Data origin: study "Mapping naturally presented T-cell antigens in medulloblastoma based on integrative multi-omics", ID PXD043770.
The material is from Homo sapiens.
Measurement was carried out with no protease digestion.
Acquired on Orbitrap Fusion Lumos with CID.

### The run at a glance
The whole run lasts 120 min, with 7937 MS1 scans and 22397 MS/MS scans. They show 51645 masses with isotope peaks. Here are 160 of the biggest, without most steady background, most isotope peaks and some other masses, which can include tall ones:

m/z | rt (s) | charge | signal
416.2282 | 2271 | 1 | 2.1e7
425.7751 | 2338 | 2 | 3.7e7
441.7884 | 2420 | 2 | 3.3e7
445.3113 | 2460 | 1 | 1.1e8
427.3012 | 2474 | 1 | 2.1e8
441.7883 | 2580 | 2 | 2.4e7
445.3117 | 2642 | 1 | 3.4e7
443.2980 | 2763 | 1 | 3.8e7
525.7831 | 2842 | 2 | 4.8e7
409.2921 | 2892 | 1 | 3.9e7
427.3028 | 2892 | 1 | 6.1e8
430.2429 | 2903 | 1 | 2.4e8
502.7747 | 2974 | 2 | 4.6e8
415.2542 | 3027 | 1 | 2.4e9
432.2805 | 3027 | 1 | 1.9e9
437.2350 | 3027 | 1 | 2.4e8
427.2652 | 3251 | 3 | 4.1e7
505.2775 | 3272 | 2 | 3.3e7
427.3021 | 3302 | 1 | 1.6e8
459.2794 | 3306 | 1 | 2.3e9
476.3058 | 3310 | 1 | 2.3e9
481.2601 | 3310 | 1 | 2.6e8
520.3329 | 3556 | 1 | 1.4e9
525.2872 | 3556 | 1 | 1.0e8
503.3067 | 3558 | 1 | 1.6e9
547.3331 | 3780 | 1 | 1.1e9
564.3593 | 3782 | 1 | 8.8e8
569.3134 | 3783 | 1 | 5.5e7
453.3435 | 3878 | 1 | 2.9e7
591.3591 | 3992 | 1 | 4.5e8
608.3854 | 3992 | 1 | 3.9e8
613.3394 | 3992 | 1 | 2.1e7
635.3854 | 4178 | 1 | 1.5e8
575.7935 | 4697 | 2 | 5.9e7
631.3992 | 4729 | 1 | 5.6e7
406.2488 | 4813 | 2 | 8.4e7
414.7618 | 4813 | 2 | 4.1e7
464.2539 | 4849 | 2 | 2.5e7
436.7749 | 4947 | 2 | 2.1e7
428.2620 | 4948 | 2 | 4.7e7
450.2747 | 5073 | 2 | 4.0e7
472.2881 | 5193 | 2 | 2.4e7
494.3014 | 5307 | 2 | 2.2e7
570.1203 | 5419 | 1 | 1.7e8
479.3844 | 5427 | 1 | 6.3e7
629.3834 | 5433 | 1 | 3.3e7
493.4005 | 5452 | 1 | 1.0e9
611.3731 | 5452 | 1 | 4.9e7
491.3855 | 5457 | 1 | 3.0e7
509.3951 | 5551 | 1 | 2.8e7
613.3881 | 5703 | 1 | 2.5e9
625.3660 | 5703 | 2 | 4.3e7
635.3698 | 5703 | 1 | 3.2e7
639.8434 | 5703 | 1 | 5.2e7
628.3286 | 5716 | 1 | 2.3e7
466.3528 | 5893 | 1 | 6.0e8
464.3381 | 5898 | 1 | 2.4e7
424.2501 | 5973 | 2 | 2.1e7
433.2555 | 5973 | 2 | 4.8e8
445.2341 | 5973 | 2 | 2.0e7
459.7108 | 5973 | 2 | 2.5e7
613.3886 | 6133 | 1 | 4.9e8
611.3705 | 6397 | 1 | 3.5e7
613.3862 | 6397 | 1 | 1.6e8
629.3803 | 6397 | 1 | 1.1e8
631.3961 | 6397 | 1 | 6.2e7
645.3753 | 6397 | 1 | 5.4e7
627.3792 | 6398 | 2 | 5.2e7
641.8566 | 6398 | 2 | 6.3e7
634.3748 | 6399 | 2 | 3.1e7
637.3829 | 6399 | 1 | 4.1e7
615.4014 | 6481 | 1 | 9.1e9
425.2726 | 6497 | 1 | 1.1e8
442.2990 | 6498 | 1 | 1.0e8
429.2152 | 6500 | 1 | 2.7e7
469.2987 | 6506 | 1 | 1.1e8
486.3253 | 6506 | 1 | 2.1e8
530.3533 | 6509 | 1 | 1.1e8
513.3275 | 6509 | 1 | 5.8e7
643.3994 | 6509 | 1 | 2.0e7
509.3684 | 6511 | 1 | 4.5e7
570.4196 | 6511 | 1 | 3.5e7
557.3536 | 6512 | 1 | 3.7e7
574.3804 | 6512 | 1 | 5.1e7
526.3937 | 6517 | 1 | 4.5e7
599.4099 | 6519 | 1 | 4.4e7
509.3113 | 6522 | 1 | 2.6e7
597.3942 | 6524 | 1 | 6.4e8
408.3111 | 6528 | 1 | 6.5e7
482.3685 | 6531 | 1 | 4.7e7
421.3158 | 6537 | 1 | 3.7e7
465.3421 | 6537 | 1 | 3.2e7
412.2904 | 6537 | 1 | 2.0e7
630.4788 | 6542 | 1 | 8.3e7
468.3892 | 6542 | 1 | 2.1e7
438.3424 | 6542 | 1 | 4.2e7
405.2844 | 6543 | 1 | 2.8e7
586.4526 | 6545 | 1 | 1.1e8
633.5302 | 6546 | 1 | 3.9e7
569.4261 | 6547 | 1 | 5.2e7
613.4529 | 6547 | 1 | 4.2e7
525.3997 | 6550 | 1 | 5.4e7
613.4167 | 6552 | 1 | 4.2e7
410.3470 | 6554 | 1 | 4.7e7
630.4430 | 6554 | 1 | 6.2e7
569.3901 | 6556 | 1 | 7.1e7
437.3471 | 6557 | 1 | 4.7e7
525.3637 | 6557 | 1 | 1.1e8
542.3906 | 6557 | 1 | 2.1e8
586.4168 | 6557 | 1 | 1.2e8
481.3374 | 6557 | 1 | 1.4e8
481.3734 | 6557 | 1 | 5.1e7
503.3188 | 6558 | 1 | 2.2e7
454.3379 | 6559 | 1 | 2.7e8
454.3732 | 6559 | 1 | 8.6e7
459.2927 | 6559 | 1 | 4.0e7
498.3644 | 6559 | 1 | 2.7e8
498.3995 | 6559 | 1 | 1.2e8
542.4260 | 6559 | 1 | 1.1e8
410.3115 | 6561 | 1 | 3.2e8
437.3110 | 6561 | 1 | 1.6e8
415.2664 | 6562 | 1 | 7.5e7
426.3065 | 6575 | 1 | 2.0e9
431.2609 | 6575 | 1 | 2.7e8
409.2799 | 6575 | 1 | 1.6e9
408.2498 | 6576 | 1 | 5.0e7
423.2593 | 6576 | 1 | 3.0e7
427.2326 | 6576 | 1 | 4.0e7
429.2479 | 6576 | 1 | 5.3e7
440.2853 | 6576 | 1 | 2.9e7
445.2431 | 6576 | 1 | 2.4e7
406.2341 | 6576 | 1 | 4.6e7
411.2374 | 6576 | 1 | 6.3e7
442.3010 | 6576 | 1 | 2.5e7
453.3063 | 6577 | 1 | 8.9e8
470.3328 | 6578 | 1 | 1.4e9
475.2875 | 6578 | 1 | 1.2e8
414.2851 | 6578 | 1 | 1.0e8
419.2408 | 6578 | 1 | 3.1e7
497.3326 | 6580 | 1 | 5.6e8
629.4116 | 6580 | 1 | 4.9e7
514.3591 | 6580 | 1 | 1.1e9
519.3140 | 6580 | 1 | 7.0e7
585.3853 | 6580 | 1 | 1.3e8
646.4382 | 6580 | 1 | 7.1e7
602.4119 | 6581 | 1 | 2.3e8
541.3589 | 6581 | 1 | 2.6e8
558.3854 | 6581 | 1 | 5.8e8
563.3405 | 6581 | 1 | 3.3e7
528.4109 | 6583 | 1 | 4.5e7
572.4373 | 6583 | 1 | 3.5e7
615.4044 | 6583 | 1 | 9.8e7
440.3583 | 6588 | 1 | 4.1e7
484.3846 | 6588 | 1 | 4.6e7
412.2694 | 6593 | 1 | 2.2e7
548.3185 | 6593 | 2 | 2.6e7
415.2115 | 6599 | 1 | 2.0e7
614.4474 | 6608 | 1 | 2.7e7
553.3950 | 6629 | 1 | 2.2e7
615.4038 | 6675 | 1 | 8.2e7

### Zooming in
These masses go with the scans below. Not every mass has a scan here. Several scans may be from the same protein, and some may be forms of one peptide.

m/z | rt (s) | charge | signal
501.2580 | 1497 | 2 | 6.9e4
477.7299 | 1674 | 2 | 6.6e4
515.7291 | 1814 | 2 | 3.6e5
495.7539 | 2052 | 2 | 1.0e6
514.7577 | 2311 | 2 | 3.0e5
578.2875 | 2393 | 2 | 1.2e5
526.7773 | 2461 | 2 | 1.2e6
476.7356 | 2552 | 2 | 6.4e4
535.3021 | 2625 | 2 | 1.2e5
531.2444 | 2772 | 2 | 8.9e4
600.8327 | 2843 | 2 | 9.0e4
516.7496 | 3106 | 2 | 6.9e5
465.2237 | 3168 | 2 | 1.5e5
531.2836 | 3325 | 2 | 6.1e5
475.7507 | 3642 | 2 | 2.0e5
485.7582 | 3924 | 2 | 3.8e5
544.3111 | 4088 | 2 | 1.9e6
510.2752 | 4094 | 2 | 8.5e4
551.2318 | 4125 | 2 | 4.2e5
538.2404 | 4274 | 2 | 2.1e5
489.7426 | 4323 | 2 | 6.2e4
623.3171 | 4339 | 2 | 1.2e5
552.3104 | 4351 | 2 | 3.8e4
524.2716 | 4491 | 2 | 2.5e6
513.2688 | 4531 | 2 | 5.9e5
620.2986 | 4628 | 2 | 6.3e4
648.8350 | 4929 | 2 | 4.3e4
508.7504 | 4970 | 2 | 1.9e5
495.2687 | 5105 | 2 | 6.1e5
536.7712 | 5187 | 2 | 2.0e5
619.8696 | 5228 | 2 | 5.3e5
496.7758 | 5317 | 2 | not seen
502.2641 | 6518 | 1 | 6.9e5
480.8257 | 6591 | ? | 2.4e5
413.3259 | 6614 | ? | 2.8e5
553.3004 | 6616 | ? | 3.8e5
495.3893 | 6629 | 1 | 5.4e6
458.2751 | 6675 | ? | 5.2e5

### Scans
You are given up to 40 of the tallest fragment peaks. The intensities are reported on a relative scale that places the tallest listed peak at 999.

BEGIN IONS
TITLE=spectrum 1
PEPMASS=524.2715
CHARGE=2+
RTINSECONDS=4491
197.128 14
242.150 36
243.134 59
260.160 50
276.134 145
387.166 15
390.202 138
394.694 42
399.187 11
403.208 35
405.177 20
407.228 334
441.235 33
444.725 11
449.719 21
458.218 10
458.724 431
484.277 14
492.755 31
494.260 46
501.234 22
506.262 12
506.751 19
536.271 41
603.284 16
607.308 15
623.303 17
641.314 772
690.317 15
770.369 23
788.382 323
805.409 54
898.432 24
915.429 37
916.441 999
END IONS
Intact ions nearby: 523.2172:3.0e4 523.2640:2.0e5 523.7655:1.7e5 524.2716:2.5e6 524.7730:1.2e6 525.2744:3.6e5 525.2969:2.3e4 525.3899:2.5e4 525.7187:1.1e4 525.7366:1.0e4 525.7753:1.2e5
Peptide: LPTEAEFQL (confident)
Fragment matches: 242.15 y2-H2O, 243.13 y2-NH3, 260.16 y2, 276.13 int. FQ, 387.17 int. EFQ-H2O, 390.20 y3-NH3, 399.19 int. PTEA, 405.18 int. EFQ, 407.23 y3, 441.24 b4, 494.26 b5-H2O, 536.27 y4, 607.31 y5, 623.30 b6-H2O, 641.31 b6, 770.37 b7-H2O, 788.38 b7, 898.43 b8-H2O, 916.44 b8

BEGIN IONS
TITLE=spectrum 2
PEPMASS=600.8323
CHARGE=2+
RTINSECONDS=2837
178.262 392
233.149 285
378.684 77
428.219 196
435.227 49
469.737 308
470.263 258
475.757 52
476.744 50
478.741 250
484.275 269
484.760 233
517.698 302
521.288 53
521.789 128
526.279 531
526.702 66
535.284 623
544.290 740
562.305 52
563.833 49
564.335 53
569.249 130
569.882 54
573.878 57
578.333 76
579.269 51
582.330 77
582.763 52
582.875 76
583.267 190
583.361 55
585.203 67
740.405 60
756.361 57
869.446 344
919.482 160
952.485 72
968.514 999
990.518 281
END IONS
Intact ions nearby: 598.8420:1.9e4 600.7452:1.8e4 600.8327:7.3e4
Peptide: LPASGRSAEVTL (confident)
Fragment matches: 233.15 y2, 435.23 b9(2+), 475.76 b10-H2O(2+), 484.76 b10(2+), 526.28 b11-H2O(2+), 535.28 b11(2+), 544.29 y11(2+), 582.33 b6, 740.41 b8, 869.45 b9, 919.48 y9, 968.51 b10, 990.52 y10

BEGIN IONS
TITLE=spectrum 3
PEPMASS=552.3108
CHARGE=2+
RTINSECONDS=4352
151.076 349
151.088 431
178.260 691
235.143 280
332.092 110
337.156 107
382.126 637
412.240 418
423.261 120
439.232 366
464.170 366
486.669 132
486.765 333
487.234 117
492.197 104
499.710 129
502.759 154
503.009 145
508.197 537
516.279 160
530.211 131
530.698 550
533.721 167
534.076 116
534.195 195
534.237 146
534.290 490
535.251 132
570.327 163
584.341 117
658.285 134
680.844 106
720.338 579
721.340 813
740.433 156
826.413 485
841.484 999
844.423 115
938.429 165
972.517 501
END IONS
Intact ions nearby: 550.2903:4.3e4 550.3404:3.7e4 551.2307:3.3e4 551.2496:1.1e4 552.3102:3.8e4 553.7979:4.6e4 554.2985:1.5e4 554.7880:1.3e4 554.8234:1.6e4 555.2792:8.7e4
Peptide: VYTGLFYKL (confident)
Fragment matches: 235.14 a2, 412.24 y7-H2O(2+), 423.26 y3, 439.23 int. FYK, 486.77 b8(2+), 516.28 b5-H2O, 534.29 b5, 570.33 y4, 740.43 y6, 826.41 b7-H2O, 841.48 y7, 844.42 b7, 972.52 b8

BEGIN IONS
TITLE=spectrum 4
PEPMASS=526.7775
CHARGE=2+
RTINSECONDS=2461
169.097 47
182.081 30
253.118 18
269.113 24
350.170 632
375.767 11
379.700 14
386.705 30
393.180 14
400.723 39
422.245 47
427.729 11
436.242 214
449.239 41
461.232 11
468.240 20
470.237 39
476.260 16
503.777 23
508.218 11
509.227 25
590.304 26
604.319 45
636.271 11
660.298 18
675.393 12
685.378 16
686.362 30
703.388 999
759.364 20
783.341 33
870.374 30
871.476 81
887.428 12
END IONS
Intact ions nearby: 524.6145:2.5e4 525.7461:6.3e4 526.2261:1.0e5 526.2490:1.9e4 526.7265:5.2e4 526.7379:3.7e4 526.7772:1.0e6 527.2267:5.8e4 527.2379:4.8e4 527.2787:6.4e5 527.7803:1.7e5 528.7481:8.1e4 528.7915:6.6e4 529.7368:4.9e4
Peptide: LPQHQVPAY (confident)
Fragment matches: 169.10 int. PA, 182.08 y1, 253.12 y2, 350.17 y3, 400.72 b7(2+), 427.73 b8-NH3(2+), 436.24 b8(2+), 449.24 y4, 470.24 y8(2+), 476.26 b4, 590.30 int. PQHQV, 604.32 b5, 675.39 a6, 685.38 b6-H2O, 686.36 b6-NH3, 703.39 b6, 871.48 b8
Probably mixed in: YPENGVVQM[Oxidation] [z=2] - 393.18 y3, 660.30 b6, 759.36 b7, 887.43 b8

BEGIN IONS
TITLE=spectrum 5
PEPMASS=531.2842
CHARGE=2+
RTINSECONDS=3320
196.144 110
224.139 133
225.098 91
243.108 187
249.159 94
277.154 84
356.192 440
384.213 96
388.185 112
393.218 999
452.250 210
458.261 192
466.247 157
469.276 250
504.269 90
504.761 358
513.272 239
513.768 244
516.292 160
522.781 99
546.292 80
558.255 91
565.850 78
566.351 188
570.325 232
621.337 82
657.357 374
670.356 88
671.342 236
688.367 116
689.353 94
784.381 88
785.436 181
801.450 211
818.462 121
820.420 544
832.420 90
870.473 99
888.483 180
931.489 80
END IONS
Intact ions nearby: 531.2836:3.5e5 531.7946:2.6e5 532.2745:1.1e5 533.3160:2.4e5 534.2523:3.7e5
Peptide: QLYSTILSH (confident)
Fragment matches: 224.14 b2-H2O, 225.10 y2-H2O, 243.11 y2, 249.16 int. LY-CO, 277.15 int. LY, 356.19 y3, 388.19 b3-NH3, 469.28 y4, 570.33 y5, 657.36 y6, 688.37 b6-H2O, 689.35 b6-NH3, 801.45 b7-H2O, 820.42 y7, 888.48 b8-H2O

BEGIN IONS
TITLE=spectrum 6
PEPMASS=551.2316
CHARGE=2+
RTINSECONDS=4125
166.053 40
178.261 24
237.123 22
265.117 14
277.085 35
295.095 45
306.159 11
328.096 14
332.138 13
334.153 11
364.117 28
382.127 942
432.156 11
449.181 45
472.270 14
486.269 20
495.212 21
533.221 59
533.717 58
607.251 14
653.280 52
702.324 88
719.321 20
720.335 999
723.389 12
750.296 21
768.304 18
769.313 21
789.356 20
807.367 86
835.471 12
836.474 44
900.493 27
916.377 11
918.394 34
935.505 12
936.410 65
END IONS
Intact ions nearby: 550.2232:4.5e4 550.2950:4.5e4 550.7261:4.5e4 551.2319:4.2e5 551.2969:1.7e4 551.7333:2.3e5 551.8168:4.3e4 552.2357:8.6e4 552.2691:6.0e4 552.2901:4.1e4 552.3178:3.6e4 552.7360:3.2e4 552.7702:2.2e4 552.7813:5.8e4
Peptide: WFDTGLSEM[Oxidation] (confident)
Fragment matches: 166.05 y1, 277.09 y2-H2O, 295.10 y2, 306.16 a2, 334.15 b2, 364.12 y3-H2O, 382.13 y3, 449.18 b3, 495.21 y4, 607.25 b5, 653.28 y6, 702.32 b6-H2O, 720.34 b6, 750.30 y7-H2O, 768.30 y7, 789.36 b7-H2O, 807.37 b7, 918.39 b8-H2O, 936.41 b8

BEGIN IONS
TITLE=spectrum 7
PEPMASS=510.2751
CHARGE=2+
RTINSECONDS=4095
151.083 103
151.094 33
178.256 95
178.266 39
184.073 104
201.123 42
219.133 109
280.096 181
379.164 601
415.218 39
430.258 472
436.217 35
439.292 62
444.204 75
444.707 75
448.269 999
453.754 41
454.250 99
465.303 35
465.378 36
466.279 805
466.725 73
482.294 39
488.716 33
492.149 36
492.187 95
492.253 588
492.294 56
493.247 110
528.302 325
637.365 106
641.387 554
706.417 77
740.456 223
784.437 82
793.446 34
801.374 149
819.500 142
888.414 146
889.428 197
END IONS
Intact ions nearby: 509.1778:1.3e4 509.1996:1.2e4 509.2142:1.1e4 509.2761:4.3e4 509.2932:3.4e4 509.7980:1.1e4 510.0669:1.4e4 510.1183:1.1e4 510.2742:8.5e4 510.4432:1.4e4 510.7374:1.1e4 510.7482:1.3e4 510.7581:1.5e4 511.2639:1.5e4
Peptide: TALEIIVNM[Oxidation] (confident)
Fragment matches: 280.10 y2, 379.16 y3, 415.22 b4, 492.25 y4, 528.30 b5, 641.39 b6, 740.46 b7

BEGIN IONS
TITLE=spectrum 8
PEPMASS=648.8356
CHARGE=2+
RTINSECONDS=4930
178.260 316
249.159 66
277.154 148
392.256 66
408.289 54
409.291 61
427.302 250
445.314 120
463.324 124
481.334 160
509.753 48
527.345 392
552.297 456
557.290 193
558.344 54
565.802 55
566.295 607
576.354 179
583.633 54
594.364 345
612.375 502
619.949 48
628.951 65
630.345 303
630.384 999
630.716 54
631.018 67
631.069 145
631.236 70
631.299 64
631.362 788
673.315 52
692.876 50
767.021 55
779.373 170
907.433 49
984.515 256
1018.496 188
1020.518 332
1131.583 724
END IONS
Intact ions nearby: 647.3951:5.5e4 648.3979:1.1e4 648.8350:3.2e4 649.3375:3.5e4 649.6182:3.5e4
Peptide: LYIQTDHLFF (confident)
Fragment matches: 249.16 a2, 277.15 b2, 557.29 b9-H2O(2+), 566.30 b9(2+), 779.37 y6, 907.43 y7, 984.52 b8, 1020.52 y8, 1131.58 b9

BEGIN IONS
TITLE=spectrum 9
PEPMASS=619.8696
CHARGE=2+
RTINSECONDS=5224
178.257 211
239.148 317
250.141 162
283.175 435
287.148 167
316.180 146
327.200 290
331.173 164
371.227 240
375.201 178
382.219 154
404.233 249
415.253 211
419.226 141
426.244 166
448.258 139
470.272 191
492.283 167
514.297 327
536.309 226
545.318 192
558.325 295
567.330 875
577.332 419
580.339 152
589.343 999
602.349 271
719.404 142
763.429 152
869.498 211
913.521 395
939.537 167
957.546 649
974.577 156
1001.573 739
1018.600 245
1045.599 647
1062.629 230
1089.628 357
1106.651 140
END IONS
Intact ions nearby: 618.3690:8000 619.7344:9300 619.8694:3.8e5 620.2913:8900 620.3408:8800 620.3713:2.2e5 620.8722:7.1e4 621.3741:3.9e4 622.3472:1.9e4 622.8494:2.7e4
Peptide: unknown

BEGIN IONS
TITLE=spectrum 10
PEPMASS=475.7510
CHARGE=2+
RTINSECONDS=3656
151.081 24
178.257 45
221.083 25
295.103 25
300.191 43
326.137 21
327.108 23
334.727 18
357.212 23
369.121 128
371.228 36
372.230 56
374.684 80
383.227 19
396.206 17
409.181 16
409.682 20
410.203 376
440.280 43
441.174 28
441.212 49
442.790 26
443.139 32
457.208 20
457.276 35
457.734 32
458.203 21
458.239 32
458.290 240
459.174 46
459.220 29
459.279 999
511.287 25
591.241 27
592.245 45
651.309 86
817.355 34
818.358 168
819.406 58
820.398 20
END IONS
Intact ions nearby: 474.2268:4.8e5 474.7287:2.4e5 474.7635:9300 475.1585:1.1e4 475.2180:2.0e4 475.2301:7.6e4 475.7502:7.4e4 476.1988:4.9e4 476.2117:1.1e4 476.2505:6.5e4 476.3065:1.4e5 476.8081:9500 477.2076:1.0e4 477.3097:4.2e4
Peptide: NPDIPNPAL (probable)
Fragment matches: 300.19 y3, 511.29 y5, 651.31 b6, 819.41 b8

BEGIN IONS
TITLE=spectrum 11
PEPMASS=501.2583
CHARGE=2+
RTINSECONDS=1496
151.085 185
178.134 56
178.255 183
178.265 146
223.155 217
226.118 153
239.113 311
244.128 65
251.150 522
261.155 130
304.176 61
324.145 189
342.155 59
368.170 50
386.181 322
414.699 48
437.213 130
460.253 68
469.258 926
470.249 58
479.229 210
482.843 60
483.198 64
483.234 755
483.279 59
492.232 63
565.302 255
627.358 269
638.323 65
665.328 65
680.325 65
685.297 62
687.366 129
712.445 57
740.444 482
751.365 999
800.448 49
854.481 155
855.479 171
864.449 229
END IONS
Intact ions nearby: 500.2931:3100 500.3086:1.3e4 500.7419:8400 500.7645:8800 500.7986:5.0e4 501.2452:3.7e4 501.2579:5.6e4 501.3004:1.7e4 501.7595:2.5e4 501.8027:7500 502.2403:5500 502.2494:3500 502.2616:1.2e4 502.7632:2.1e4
Peptide: HLADTM[Oxidation]IGK (confident)
Fragment matches: 223.16 a2, 251.15 b2, 304.18 b3-H2O, 437.21 b4, 469.26 precursor-CH4SO(2+), 565.30 y5, 680.33 y6, 685.30 b6, 687.37 y7-CH4SO, 751.37 y7, 800.45 y8-CH4SO, 864.45 y8

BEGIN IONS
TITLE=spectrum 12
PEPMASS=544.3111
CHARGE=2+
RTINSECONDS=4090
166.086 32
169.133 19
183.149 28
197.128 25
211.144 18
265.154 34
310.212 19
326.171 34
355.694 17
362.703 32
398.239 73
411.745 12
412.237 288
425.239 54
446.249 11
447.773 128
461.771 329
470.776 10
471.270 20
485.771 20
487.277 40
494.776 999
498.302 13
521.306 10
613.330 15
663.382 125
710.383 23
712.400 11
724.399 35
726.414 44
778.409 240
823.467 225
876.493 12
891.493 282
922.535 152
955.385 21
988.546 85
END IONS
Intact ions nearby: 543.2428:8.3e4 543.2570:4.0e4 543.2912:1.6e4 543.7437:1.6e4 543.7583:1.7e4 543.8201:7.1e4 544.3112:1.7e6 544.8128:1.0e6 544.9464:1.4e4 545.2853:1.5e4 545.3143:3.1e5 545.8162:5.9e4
Peptide: VPLDERIVF (confident)
Fragment matches: 166.09 y1, 169.13 a2, 183.15 int. PL-CO, 197.13 b2, 211.14 int. PL, 265.15 y2, 310.21 b3, 326.17 int. PLD, 355.69 b6(2+), 412.24 b7(2+), 425.24 b4, 446.25 y7(2+), 461.77 b8(2+), 485.77 y8-H2O(2+), 494.78 y8(2+), 498.30 int. ERIV, 663.38 y5, 710.38 b6, 724.40 int. PLDERI, 778.41 y6, 823.47 b7, 891.49 y7, 922.54 b8, 988.55 y8

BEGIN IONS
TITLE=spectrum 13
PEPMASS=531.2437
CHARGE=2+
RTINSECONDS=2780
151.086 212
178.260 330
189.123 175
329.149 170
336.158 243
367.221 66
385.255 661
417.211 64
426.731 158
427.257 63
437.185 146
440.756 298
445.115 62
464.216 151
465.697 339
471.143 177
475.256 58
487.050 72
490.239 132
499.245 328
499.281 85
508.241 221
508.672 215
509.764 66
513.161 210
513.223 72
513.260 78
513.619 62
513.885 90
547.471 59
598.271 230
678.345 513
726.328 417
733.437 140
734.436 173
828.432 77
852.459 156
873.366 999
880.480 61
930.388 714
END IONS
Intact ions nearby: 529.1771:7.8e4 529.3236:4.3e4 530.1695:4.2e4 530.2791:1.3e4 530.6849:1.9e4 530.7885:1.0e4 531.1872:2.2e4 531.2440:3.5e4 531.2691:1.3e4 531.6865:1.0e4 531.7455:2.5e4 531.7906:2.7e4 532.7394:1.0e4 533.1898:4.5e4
Peptide: IPEEEQM[Oxidation]GL (confident)
Fragment matches: 189.12 y2, 336.16 y3, 464.22 y4, 499.25 precursor-CH4SO(2+), 598.27 b5, 726.33 b6, 873.37 b7, 930.39 b8

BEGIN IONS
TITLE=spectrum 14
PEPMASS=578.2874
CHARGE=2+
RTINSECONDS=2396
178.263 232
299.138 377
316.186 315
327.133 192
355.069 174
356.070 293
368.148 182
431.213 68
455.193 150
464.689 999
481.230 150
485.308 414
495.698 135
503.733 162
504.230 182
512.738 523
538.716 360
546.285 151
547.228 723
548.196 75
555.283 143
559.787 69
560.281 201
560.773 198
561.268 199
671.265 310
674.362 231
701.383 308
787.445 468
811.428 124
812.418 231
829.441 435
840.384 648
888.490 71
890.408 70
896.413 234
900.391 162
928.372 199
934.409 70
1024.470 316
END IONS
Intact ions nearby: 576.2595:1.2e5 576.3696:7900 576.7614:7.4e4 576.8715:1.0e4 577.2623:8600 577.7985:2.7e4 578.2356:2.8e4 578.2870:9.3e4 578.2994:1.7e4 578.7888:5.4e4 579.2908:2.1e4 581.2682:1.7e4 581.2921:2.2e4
Peptide: YYQDTPKQI (confident)
Fragment matches: 299.14 a2, 327.13 b2, 455.19 b3, 485.31 y4, 503.73 b8-H2O(2+), 504.23 b8-NH3(2+), 512.74 b8(2+), 671.27 b5, 701.38 y6, 811.43 y7-H2O, 812.42 y7-NH3, 829.44 y7, 896.41 b7, 1024.47 b8

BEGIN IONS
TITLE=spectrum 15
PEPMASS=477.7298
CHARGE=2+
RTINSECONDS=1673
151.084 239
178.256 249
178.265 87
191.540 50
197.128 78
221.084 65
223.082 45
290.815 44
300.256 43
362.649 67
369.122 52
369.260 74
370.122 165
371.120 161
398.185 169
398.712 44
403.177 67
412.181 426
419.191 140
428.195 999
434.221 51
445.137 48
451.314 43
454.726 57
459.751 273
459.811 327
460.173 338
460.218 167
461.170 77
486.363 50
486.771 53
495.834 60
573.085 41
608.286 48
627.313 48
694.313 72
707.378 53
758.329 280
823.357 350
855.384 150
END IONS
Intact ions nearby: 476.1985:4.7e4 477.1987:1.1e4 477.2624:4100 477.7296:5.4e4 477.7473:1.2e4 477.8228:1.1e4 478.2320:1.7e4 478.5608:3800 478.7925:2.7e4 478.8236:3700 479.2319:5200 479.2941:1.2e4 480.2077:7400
Peptide: VPASHDSEL (confident)
Fragment matches: 197.13 b2, 403.18 b8-H2O(2+), 412.18 b8(2+), 419.19 y8-H2O(2+), 428.20 y8(2+), 694.31 b7, 758.33 y7, 823.36 b8, 855.38 y8

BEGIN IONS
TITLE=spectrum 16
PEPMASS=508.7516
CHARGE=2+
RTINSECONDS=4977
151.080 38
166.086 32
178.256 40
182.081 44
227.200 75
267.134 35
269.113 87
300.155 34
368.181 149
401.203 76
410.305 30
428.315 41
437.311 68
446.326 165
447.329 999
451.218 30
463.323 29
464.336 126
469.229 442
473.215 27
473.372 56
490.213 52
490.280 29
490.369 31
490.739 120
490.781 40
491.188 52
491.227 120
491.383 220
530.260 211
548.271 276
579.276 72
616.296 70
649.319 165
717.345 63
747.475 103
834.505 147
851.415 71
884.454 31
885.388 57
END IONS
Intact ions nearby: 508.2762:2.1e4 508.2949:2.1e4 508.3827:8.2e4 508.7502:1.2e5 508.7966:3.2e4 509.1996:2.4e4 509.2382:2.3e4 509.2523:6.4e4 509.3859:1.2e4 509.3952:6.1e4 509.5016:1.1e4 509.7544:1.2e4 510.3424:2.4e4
Peptide: DALTFTTTF (confident)
Fragment matches: 166.09 y1, 267.13 y2, 300.16 b3, 368.18 y3, 401.20 b4, 451.22 y4-H2O, 469.23 y4, 530.26 b5-H2O, 548.27 b5, 616.30 y5, 649.32 b6, 717.35 y6, 851.42 b8

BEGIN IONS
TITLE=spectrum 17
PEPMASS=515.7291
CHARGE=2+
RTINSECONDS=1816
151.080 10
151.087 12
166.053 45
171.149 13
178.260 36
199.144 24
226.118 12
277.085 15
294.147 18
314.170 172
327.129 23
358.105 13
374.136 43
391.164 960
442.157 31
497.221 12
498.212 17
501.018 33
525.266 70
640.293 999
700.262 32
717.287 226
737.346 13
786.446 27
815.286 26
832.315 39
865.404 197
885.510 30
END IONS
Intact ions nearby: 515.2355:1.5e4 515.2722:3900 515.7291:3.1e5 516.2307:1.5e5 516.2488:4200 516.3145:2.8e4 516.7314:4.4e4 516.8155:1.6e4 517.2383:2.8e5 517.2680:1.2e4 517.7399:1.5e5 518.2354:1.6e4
Peptide: VVDPNDPQM[Oxidation] (confident)
Fragment matches: 166.05 y1, 171.15 a2, 199.14 b2, 226.12 int. PQ, 277.09 y2-NH3, 314.17 b3, 327.13 int. DPN, 374.14 y3-NH3, 391.16 y3, 442.16 int. DPND, 525.27 b5, 640.29 b6, 700.26 y6-NH3, 717.29 y6, 737.35 b7, 815.29 y7-NH3, 832.32 y7, 865.40 b8

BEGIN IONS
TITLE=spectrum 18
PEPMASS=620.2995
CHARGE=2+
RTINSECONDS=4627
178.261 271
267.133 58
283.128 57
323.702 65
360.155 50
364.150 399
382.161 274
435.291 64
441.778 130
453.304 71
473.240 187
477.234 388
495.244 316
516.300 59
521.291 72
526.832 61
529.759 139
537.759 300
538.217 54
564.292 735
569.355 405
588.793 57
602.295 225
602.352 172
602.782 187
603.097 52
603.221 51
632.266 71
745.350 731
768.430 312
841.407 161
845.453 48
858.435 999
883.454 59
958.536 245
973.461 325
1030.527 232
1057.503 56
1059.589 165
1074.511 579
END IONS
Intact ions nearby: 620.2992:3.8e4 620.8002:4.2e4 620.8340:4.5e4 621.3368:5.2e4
Peptide: YPQENIIDTF (confident)
Fragment matches: 267.13 y2, 364.15 y3-H2O, 382.16 y3, 477.23 y4-H2O, 495.24 y4, 632.27 b5, 745.35 b6, 841.41 b7-NH3, 858.44 b7, 973.46 b8, 1074.51 b9
Probably mixed in: IPFDPKFITY [z=2] - 283.13 y2, 473.24 b4, 768.43 y6, 845.45 b7, 883.45 y7, 958.54 b8, 1030.53 y8, 1059.59 b9

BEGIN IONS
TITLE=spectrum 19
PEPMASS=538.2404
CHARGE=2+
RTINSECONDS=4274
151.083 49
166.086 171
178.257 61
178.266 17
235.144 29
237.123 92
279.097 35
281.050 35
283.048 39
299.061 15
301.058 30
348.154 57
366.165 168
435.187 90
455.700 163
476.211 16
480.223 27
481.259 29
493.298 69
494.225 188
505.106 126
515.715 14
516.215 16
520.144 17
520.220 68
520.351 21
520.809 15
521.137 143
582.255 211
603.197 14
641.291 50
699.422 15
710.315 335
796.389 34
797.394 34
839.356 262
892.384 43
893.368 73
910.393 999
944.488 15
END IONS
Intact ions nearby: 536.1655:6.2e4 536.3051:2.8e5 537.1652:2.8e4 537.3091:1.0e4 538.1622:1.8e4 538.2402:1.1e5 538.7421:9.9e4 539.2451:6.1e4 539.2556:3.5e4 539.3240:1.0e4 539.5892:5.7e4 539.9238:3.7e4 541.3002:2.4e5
Peptide: VYGDFQEAF (confident)
Fragment matches: 166.09 y1, 235.14 a2, 237.12 y2, 348.15 y3-H2O, 366.17 y3, 435.19 b4, 476.21 y4-H2O, 494.23 y4, 582.26 b5, 641.29 y5, 710.32 b6, 839.36 b7, 892.38 b8-H2O, 893.37 b8-NH3, 910.39 b8

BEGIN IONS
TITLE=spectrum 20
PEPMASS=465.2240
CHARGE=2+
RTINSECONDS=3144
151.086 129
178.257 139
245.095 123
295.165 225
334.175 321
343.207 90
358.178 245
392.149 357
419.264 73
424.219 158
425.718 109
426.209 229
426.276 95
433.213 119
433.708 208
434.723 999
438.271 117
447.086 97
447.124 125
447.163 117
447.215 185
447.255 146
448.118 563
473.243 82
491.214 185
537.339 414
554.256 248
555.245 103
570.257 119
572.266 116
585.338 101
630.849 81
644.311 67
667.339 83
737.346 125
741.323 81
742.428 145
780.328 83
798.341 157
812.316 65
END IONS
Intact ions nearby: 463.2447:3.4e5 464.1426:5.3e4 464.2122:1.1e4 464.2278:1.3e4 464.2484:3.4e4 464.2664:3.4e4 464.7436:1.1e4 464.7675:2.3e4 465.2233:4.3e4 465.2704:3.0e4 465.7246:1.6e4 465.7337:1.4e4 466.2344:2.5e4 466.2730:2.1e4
Peptide: M[Oxidation]PLPDGNGL (confident)
Fragment matches: 245.10 b2, 358.18 b3, 554.26 y6-H2O, 570.26 b5, 572.27 y6, 667.34 y7-H2O, 741.32 b7, 780.33 b8-H2O, 798.34 b8

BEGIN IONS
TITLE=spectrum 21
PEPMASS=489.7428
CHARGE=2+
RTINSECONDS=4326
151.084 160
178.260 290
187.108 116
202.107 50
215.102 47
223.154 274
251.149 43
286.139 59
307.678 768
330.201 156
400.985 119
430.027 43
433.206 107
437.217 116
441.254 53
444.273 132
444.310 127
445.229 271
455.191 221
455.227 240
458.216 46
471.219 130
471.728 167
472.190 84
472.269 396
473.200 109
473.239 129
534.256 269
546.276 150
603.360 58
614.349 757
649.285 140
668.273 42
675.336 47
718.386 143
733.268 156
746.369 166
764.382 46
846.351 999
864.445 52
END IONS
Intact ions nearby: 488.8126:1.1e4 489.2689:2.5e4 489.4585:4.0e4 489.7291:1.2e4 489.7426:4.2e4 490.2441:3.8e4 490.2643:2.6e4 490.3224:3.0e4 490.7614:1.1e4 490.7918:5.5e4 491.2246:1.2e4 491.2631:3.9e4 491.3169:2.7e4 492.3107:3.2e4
Peptide: DVAFTDPTL (confident)
Fragment matches: 187.11 a2, 215.10 b2, 286.14 b3, 330.20 y3, 433.21 b4, 445.23 y4, 534.26 b5, 546.28 y5, 649.29 b6, 675.34 y6-H2O, 746.37 y7-H2O, 764.38 y7

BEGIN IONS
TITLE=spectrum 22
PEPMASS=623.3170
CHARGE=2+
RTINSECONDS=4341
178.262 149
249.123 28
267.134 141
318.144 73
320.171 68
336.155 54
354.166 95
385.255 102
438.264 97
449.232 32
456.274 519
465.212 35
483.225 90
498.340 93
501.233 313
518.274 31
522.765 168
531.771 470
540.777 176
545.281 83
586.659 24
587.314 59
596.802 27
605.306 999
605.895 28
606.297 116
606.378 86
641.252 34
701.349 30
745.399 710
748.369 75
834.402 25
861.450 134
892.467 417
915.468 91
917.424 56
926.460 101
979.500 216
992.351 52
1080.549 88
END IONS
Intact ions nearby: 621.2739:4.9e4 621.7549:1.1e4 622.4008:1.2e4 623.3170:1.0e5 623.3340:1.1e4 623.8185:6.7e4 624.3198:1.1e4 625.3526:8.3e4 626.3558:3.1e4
Peptide: RYPQSIFSTF (confident)
Fragment matches: 249.12 y2-H2O, 267.13 y2, 320.17 b2, 336.16 y3-H2O, 354.17 y3, 483.23 y4-H2O, 501.23 y4, 531.77 b9-H2O(2+), 540.78 b9(2+), 545.28 b4, 701.35 y6, 745.40 b6, 892.47 b7, 926.46 y8, 979.50 b8, 1080.55 b9

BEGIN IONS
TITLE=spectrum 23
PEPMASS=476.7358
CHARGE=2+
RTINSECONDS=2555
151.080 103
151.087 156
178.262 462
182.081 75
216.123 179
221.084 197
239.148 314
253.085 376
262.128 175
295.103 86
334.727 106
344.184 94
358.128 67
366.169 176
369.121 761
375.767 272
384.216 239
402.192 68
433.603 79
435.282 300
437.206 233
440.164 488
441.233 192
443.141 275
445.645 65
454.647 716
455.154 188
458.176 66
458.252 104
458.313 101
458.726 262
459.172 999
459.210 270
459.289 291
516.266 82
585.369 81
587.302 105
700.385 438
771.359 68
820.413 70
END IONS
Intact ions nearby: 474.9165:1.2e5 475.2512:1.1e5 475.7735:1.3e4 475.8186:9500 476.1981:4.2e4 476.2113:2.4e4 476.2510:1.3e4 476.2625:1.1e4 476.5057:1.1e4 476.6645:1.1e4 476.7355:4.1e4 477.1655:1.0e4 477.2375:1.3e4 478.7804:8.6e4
Peptide: IATTEALSM[Oxidation] (possible)
Fragment matches: 253.09 y2, 366.17 y3, 437.21 y4, 516.27 b5, 587.30 b6, 700.39 b7

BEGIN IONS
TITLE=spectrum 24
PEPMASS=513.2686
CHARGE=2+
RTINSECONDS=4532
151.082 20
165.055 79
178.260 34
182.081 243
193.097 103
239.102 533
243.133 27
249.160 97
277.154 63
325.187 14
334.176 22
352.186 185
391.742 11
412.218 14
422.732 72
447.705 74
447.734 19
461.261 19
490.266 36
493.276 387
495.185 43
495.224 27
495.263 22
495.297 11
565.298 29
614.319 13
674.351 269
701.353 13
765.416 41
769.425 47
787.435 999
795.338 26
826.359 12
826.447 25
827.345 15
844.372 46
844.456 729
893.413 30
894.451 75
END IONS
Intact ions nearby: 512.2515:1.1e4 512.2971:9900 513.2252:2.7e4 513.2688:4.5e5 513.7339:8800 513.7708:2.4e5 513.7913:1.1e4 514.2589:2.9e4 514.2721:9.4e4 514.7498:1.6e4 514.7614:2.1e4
Peptide: NPISVYIGY (confident)
Fragment matches: 182.08 y1, 239.10 y2, 249.16 int. YI-CO, 277.15 int. YI, 325.19 b3, 334.18 y3-H2O, 352.19 y3, 412.22 b4, 493.28 b5-H2O, 614.32 y5, 674.35 b6, 701.35 y6, 769.43 b7-H2O, 787.44 b7, 826.45 b8-H2O, 844.46 b8

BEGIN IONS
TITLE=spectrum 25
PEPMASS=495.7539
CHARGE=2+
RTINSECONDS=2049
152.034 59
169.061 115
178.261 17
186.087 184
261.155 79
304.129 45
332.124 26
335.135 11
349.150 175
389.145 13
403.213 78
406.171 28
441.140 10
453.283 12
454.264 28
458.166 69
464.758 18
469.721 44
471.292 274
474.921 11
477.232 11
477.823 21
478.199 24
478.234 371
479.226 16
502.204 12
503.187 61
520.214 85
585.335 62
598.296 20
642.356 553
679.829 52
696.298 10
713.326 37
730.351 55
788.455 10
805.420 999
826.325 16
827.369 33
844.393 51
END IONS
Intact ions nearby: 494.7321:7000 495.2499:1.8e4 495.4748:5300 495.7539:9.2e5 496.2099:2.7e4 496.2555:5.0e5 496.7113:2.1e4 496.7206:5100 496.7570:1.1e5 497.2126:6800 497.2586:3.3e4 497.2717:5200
Peptide: GQYGNPLNK (confident)
Fragment matches: 169.06 b2-NH3, 186.09 b2, 261.16 y2, 332.12 b3-NH3, 335.14 int. YGN, 349.15 b3, 389.15 b4-NH3, 403.21 y7(2+), 406.17 b4, 453.28 y4-H2O, 454.26 y4-NH3, 471.29 y4, 502.20 b5-H2O, 503.19 b5-NH3, 520.21 b5, 585.34 y5, 642.36 y6, 713.33 b7-NH3, 730.35 b7, 805.42 y7, 827.37 b8-NH3, 844.39 b8

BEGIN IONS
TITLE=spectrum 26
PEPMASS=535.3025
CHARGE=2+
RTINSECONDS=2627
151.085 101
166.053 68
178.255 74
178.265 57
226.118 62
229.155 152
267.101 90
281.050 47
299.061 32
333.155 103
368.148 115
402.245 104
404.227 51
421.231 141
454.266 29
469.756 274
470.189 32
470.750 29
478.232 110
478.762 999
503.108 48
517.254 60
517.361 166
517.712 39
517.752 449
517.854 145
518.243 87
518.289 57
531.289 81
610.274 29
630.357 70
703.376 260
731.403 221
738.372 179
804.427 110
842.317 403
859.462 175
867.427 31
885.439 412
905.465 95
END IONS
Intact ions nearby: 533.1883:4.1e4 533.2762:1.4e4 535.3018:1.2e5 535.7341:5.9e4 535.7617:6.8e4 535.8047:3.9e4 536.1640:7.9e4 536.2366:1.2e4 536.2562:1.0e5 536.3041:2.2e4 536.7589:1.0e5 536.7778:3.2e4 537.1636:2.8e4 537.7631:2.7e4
Peptide: IPQTVENRL (confident)
Fragment matches: 402.25 y3, 421.23 y7-H2O(2+), 469.76 b8(2+), 478.76 y8(2+), 531.29 y4, 630.36 y5, 731.40 y6, 859.46 y7
Probably mixed in: NAFKEITTM[Oxidation] [z=2] - 166.05 y1, 267.10 y2, 333.16 b3, 368.15 y3, 610.27 y5, 703.38 b6, 738.37 y6, 804.43 b7, 885.44 y7

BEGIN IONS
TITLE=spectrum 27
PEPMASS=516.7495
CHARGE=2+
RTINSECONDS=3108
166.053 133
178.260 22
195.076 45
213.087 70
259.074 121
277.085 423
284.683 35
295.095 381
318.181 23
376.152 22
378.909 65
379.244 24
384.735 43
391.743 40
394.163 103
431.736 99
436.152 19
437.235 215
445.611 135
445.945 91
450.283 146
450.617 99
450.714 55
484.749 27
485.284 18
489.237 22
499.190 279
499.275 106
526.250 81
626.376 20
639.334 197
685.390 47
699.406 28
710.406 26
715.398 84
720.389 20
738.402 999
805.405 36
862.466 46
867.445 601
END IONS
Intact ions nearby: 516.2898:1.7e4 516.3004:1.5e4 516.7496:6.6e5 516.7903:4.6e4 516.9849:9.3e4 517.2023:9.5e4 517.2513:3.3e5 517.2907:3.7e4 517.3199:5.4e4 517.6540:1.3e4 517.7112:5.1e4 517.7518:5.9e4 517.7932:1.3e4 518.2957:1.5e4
Peptide: VPAEELVEM[Oxidation] (confident)
Fragment matches: 166.05 y1, 277.09 y2-H2O, 295.10 y2, 376.15 y3-H2O, 394.16 y3, 484.75 precursor-CH4SO(2+), 489.24 y4-H2O, 526.25 b5, 639.33 b6, 710.41 a7, 720.39 b7-H2O, 738.40 b7, 867.45 b8

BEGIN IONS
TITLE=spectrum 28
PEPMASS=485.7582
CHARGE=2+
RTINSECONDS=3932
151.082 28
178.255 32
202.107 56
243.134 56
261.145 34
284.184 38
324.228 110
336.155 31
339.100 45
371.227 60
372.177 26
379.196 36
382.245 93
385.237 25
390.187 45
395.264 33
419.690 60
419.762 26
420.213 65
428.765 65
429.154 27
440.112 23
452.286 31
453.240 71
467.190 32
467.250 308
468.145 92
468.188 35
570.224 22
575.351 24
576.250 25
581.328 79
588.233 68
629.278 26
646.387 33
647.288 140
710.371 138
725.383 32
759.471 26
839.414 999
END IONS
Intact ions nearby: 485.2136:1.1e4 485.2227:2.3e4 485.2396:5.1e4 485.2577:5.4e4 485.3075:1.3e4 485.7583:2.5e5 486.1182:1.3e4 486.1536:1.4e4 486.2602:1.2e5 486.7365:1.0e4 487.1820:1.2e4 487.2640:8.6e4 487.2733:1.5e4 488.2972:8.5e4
Peptide: LPLAGEEEL (confident)
Fragment matches: 243.13 y2-H2O, 261.15 y2, 324.23 b3, 372.18 y3-H2O, 390.19 y3, 395.26 b4, 452.29 b5, 576.25 y5, 581.33 b6, 629.28 y6-H2O, 647.29 y6, 710.37 b7, 839.41 b8

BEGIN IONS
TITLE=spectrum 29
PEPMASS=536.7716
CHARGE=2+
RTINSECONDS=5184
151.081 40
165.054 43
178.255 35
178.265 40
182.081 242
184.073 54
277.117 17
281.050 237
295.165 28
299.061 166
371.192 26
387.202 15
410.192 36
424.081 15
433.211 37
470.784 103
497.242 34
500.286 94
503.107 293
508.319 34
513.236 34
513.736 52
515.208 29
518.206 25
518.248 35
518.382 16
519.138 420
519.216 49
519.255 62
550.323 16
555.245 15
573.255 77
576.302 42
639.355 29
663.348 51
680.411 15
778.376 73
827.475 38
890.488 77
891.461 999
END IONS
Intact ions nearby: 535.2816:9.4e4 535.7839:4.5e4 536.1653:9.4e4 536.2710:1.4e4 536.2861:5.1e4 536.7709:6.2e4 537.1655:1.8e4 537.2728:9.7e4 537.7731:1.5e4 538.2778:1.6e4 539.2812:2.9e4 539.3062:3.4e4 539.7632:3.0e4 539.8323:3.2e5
Peptide: APAFLYDIY (confident)
Fragment matches: 182.08 y1, 295.17 y2, 387.20 b4, 410.19 y3, 500.29 b5, 555.25 y4-H2O, 573.26 y4, 663.35 b6, 778.38 b7, 891.46 b8

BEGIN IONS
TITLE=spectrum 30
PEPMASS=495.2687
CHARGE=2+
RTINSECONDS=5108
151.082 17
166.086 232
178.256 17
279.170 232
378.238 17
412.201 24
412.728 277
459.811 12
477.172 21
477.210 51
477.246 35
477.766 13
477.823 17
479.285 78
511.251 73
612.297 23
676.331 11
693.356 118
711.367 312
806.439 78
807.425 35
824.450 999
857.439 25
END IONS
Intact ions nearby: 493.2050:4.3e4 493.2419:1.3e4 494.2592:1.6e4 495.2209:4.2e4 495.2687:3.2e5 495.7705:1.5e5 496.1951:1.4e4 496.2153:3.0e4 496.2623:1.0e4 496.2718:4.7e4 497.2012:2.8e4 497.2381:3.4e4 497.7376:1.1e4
Peptide: NPADITVLF (confident)
Fragment matches: 166.09 y1, 279.17 y2, 378.24 y3, 479.29 y4, 511.25 b5, 612.30 b6, 693.36 b7-H2O, 711.37 b7, 806.44 b8-H2O, 807.43 b8-NH3, 824.45 b8

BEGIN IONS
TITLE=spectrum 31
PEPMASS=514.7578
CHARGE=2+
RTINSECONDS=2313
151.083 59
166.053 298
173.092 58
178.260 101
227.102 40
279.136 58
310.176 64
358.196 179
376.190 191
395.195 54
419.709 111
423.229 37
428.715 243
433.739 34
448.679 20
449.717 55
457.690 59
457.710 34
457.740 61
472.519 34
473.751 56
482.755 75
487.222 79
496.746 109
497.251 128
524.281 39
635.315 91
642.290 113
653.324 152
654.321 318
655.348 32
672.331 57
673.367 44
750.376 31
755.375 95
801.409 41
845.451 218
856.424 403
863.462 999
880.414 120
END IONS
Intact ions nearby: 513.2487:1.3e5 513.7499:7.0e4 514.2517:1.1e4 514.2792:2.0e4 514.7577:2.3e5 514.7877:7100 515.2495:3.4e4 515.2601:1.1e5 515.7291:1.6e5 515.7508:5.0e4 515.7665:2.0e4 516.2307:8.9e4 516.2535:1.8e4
Peptide: TATLHEPIM[Oxidation] (confident)
Fragment matches: 166.05 y1, 173.09 b2, 227.10 int. EP, 279.14 y2, 376.19 y3, 419.71 y7-H2O(2+), 423.23 b8-H2O(2+), 428.72 y7(2+), 482.76 precursor-CH4SO(2+), 487.22 y4-H2O, 524.28 b5, 635.32 b6-H2O, 642.29 y5, 653.32 b6, 750.38 b7, 755.38 y6, 845.45 b8-H2O, 856.42 y7, 863.46 b8

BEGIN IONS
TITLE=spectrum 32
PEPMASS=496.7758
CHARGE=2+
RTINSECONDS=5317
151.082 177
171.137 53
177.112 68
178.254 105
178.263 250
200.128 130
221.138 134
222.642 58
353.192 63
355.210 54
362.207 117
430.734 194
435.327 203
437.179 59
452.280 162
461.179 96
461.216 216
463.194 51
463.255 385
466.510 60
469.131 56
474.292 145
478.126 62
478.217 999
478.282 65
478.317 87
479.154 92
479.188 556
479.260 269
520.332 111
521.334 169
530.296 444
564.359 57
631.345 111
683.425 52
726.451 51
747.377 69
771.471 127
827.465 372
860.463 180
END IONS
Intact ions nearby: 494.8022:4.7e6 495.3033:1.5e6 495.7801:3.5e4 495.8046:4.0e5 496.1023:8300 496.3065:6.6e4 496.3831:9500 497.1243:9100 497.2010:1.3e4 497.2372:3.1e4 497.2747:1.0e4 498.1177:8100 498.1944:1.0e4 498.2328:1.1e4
Peptide: APFTITPVF (probable)
Fragment matches: 362.21 y3, 463.26 y4, 530.30 b5, 631.35 b6, 827.47 b8

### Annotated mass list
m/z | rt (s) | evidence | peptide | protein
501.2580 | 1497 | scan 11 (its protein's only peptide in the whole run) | HLADTM[Oxidation]IGK | SPIN1 (rests on one peptide)
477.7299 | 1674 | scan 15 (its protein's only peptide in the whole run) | VPASHDSEL | UBXN11 (rests on one peptide)
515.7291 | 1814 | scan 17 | VVDPNDPQM[Oxidation] | PARP8
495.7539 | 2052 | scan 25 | GQYGNPLNK | ADAM10
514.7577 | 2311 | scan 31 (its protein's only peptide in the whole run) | TATLHEPIM[Oxidation] | GAPVD1 (rests on one peptide)
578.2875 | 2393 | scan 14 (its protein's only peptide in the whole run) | YYQDTPKQI | NOP16 (rests on one peptide)
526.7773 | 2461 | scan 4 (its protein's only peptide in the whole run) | LPQHQVPAY | JUND (rests on one peptide)
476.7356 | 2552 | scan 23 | IATTEALSM[Oxidation] (uncertain) | MX1 (or a close relative), if the peptide is right
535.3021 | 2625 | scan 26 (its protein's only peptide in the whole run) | IPQTVENRL | KRCC1 (rests on one peptide)
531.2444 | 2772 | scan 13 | IPEEEQM[Oxidation]GL | MYH9
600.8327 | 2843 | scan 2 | LPASGRSAEVTL | TAPBP
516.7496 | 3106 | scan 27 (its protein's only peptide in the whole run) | VPAEELVEM[Oxidation] | AKAP12 (rests on one peptide)
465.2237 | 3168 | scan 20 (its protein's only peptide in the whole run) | M[Oxidation]PLPDGNGL | APLN (rests on one peptide)
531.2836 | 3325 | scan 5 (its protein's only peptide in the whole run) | QLYSTILSH | GPSM3 (rests on one peptide)
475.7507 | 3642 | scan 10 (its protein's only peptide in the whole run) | NPDIPNPAL | SMARCA1 (rests on one peptide)
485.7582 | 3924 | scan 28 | LPLAGEEEL | ZMAT3
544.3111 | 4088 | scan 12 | VPLDERIVF | NIBAN2
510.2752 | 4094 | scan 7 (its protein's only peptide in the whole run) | TALEIIVNM[Oxidation] | HEATR3 (rests on one peptide)
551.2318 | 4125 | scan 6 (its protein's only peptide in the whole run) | WFDTGLSEM[Oxidation] | CRYAB (rests on one peptide)
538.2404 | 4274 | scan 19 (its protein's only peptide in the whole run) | VYGDFQEAF | TENT5A (rests on one peptide)
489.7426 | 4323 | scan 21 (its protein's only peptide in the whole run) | DVAFTDPTL | INPP1 (rests on one peptide)
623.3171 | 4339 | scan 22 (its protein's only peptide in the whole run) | RYPQSIFSTF | SBF2 (rests on one peptide)
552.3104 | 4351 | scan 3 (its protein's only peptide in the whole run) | VYTGLFYKL | NUDT6 (rests on one peptide)
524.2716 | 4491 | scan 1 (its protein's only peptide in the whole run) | LPTEAEFQL | TENT5C (rests on one peptide)
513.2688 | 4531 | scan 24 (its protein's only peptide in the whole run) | NPISVYIGY | MS4A4A (rests on one peptide)
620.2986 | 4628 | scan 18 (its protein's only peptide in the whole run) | YPQENIIDTF | NMT1 (rests on one peptide)
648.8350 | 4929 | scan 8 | LYIQTDHLFF | ADAM10
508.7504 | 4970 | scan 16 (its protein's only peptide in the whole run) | DALTFTTTF | ANLN (rests on one peptide)
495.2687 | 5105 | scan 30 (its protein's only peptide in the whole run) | NPADITVLF | NELFCD (rests on one peptide)
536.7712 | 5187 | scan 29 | APAFLYDIY | FAR1
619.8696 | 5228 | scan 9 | no label | -
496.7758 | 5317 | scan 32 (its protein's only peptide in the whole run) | APFTITPVF | NPC1 (rests on one peptide)
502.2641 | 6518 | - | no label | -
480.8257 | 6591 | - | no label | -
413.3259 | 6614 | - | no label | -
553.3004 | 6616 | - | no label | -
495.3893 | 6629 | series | probably an ethoxylated polymer, in a series 44.026 Da apart in neutral mass | -
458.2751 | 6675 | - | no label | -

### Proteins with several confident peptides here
- Scans 8 and 25: 2 peptides of Disintegrin and metalloproteinase domain-containing protein 10 (ADAM10, O14672). These scans cover residues 19-27 and 224-233 of its 748 residues.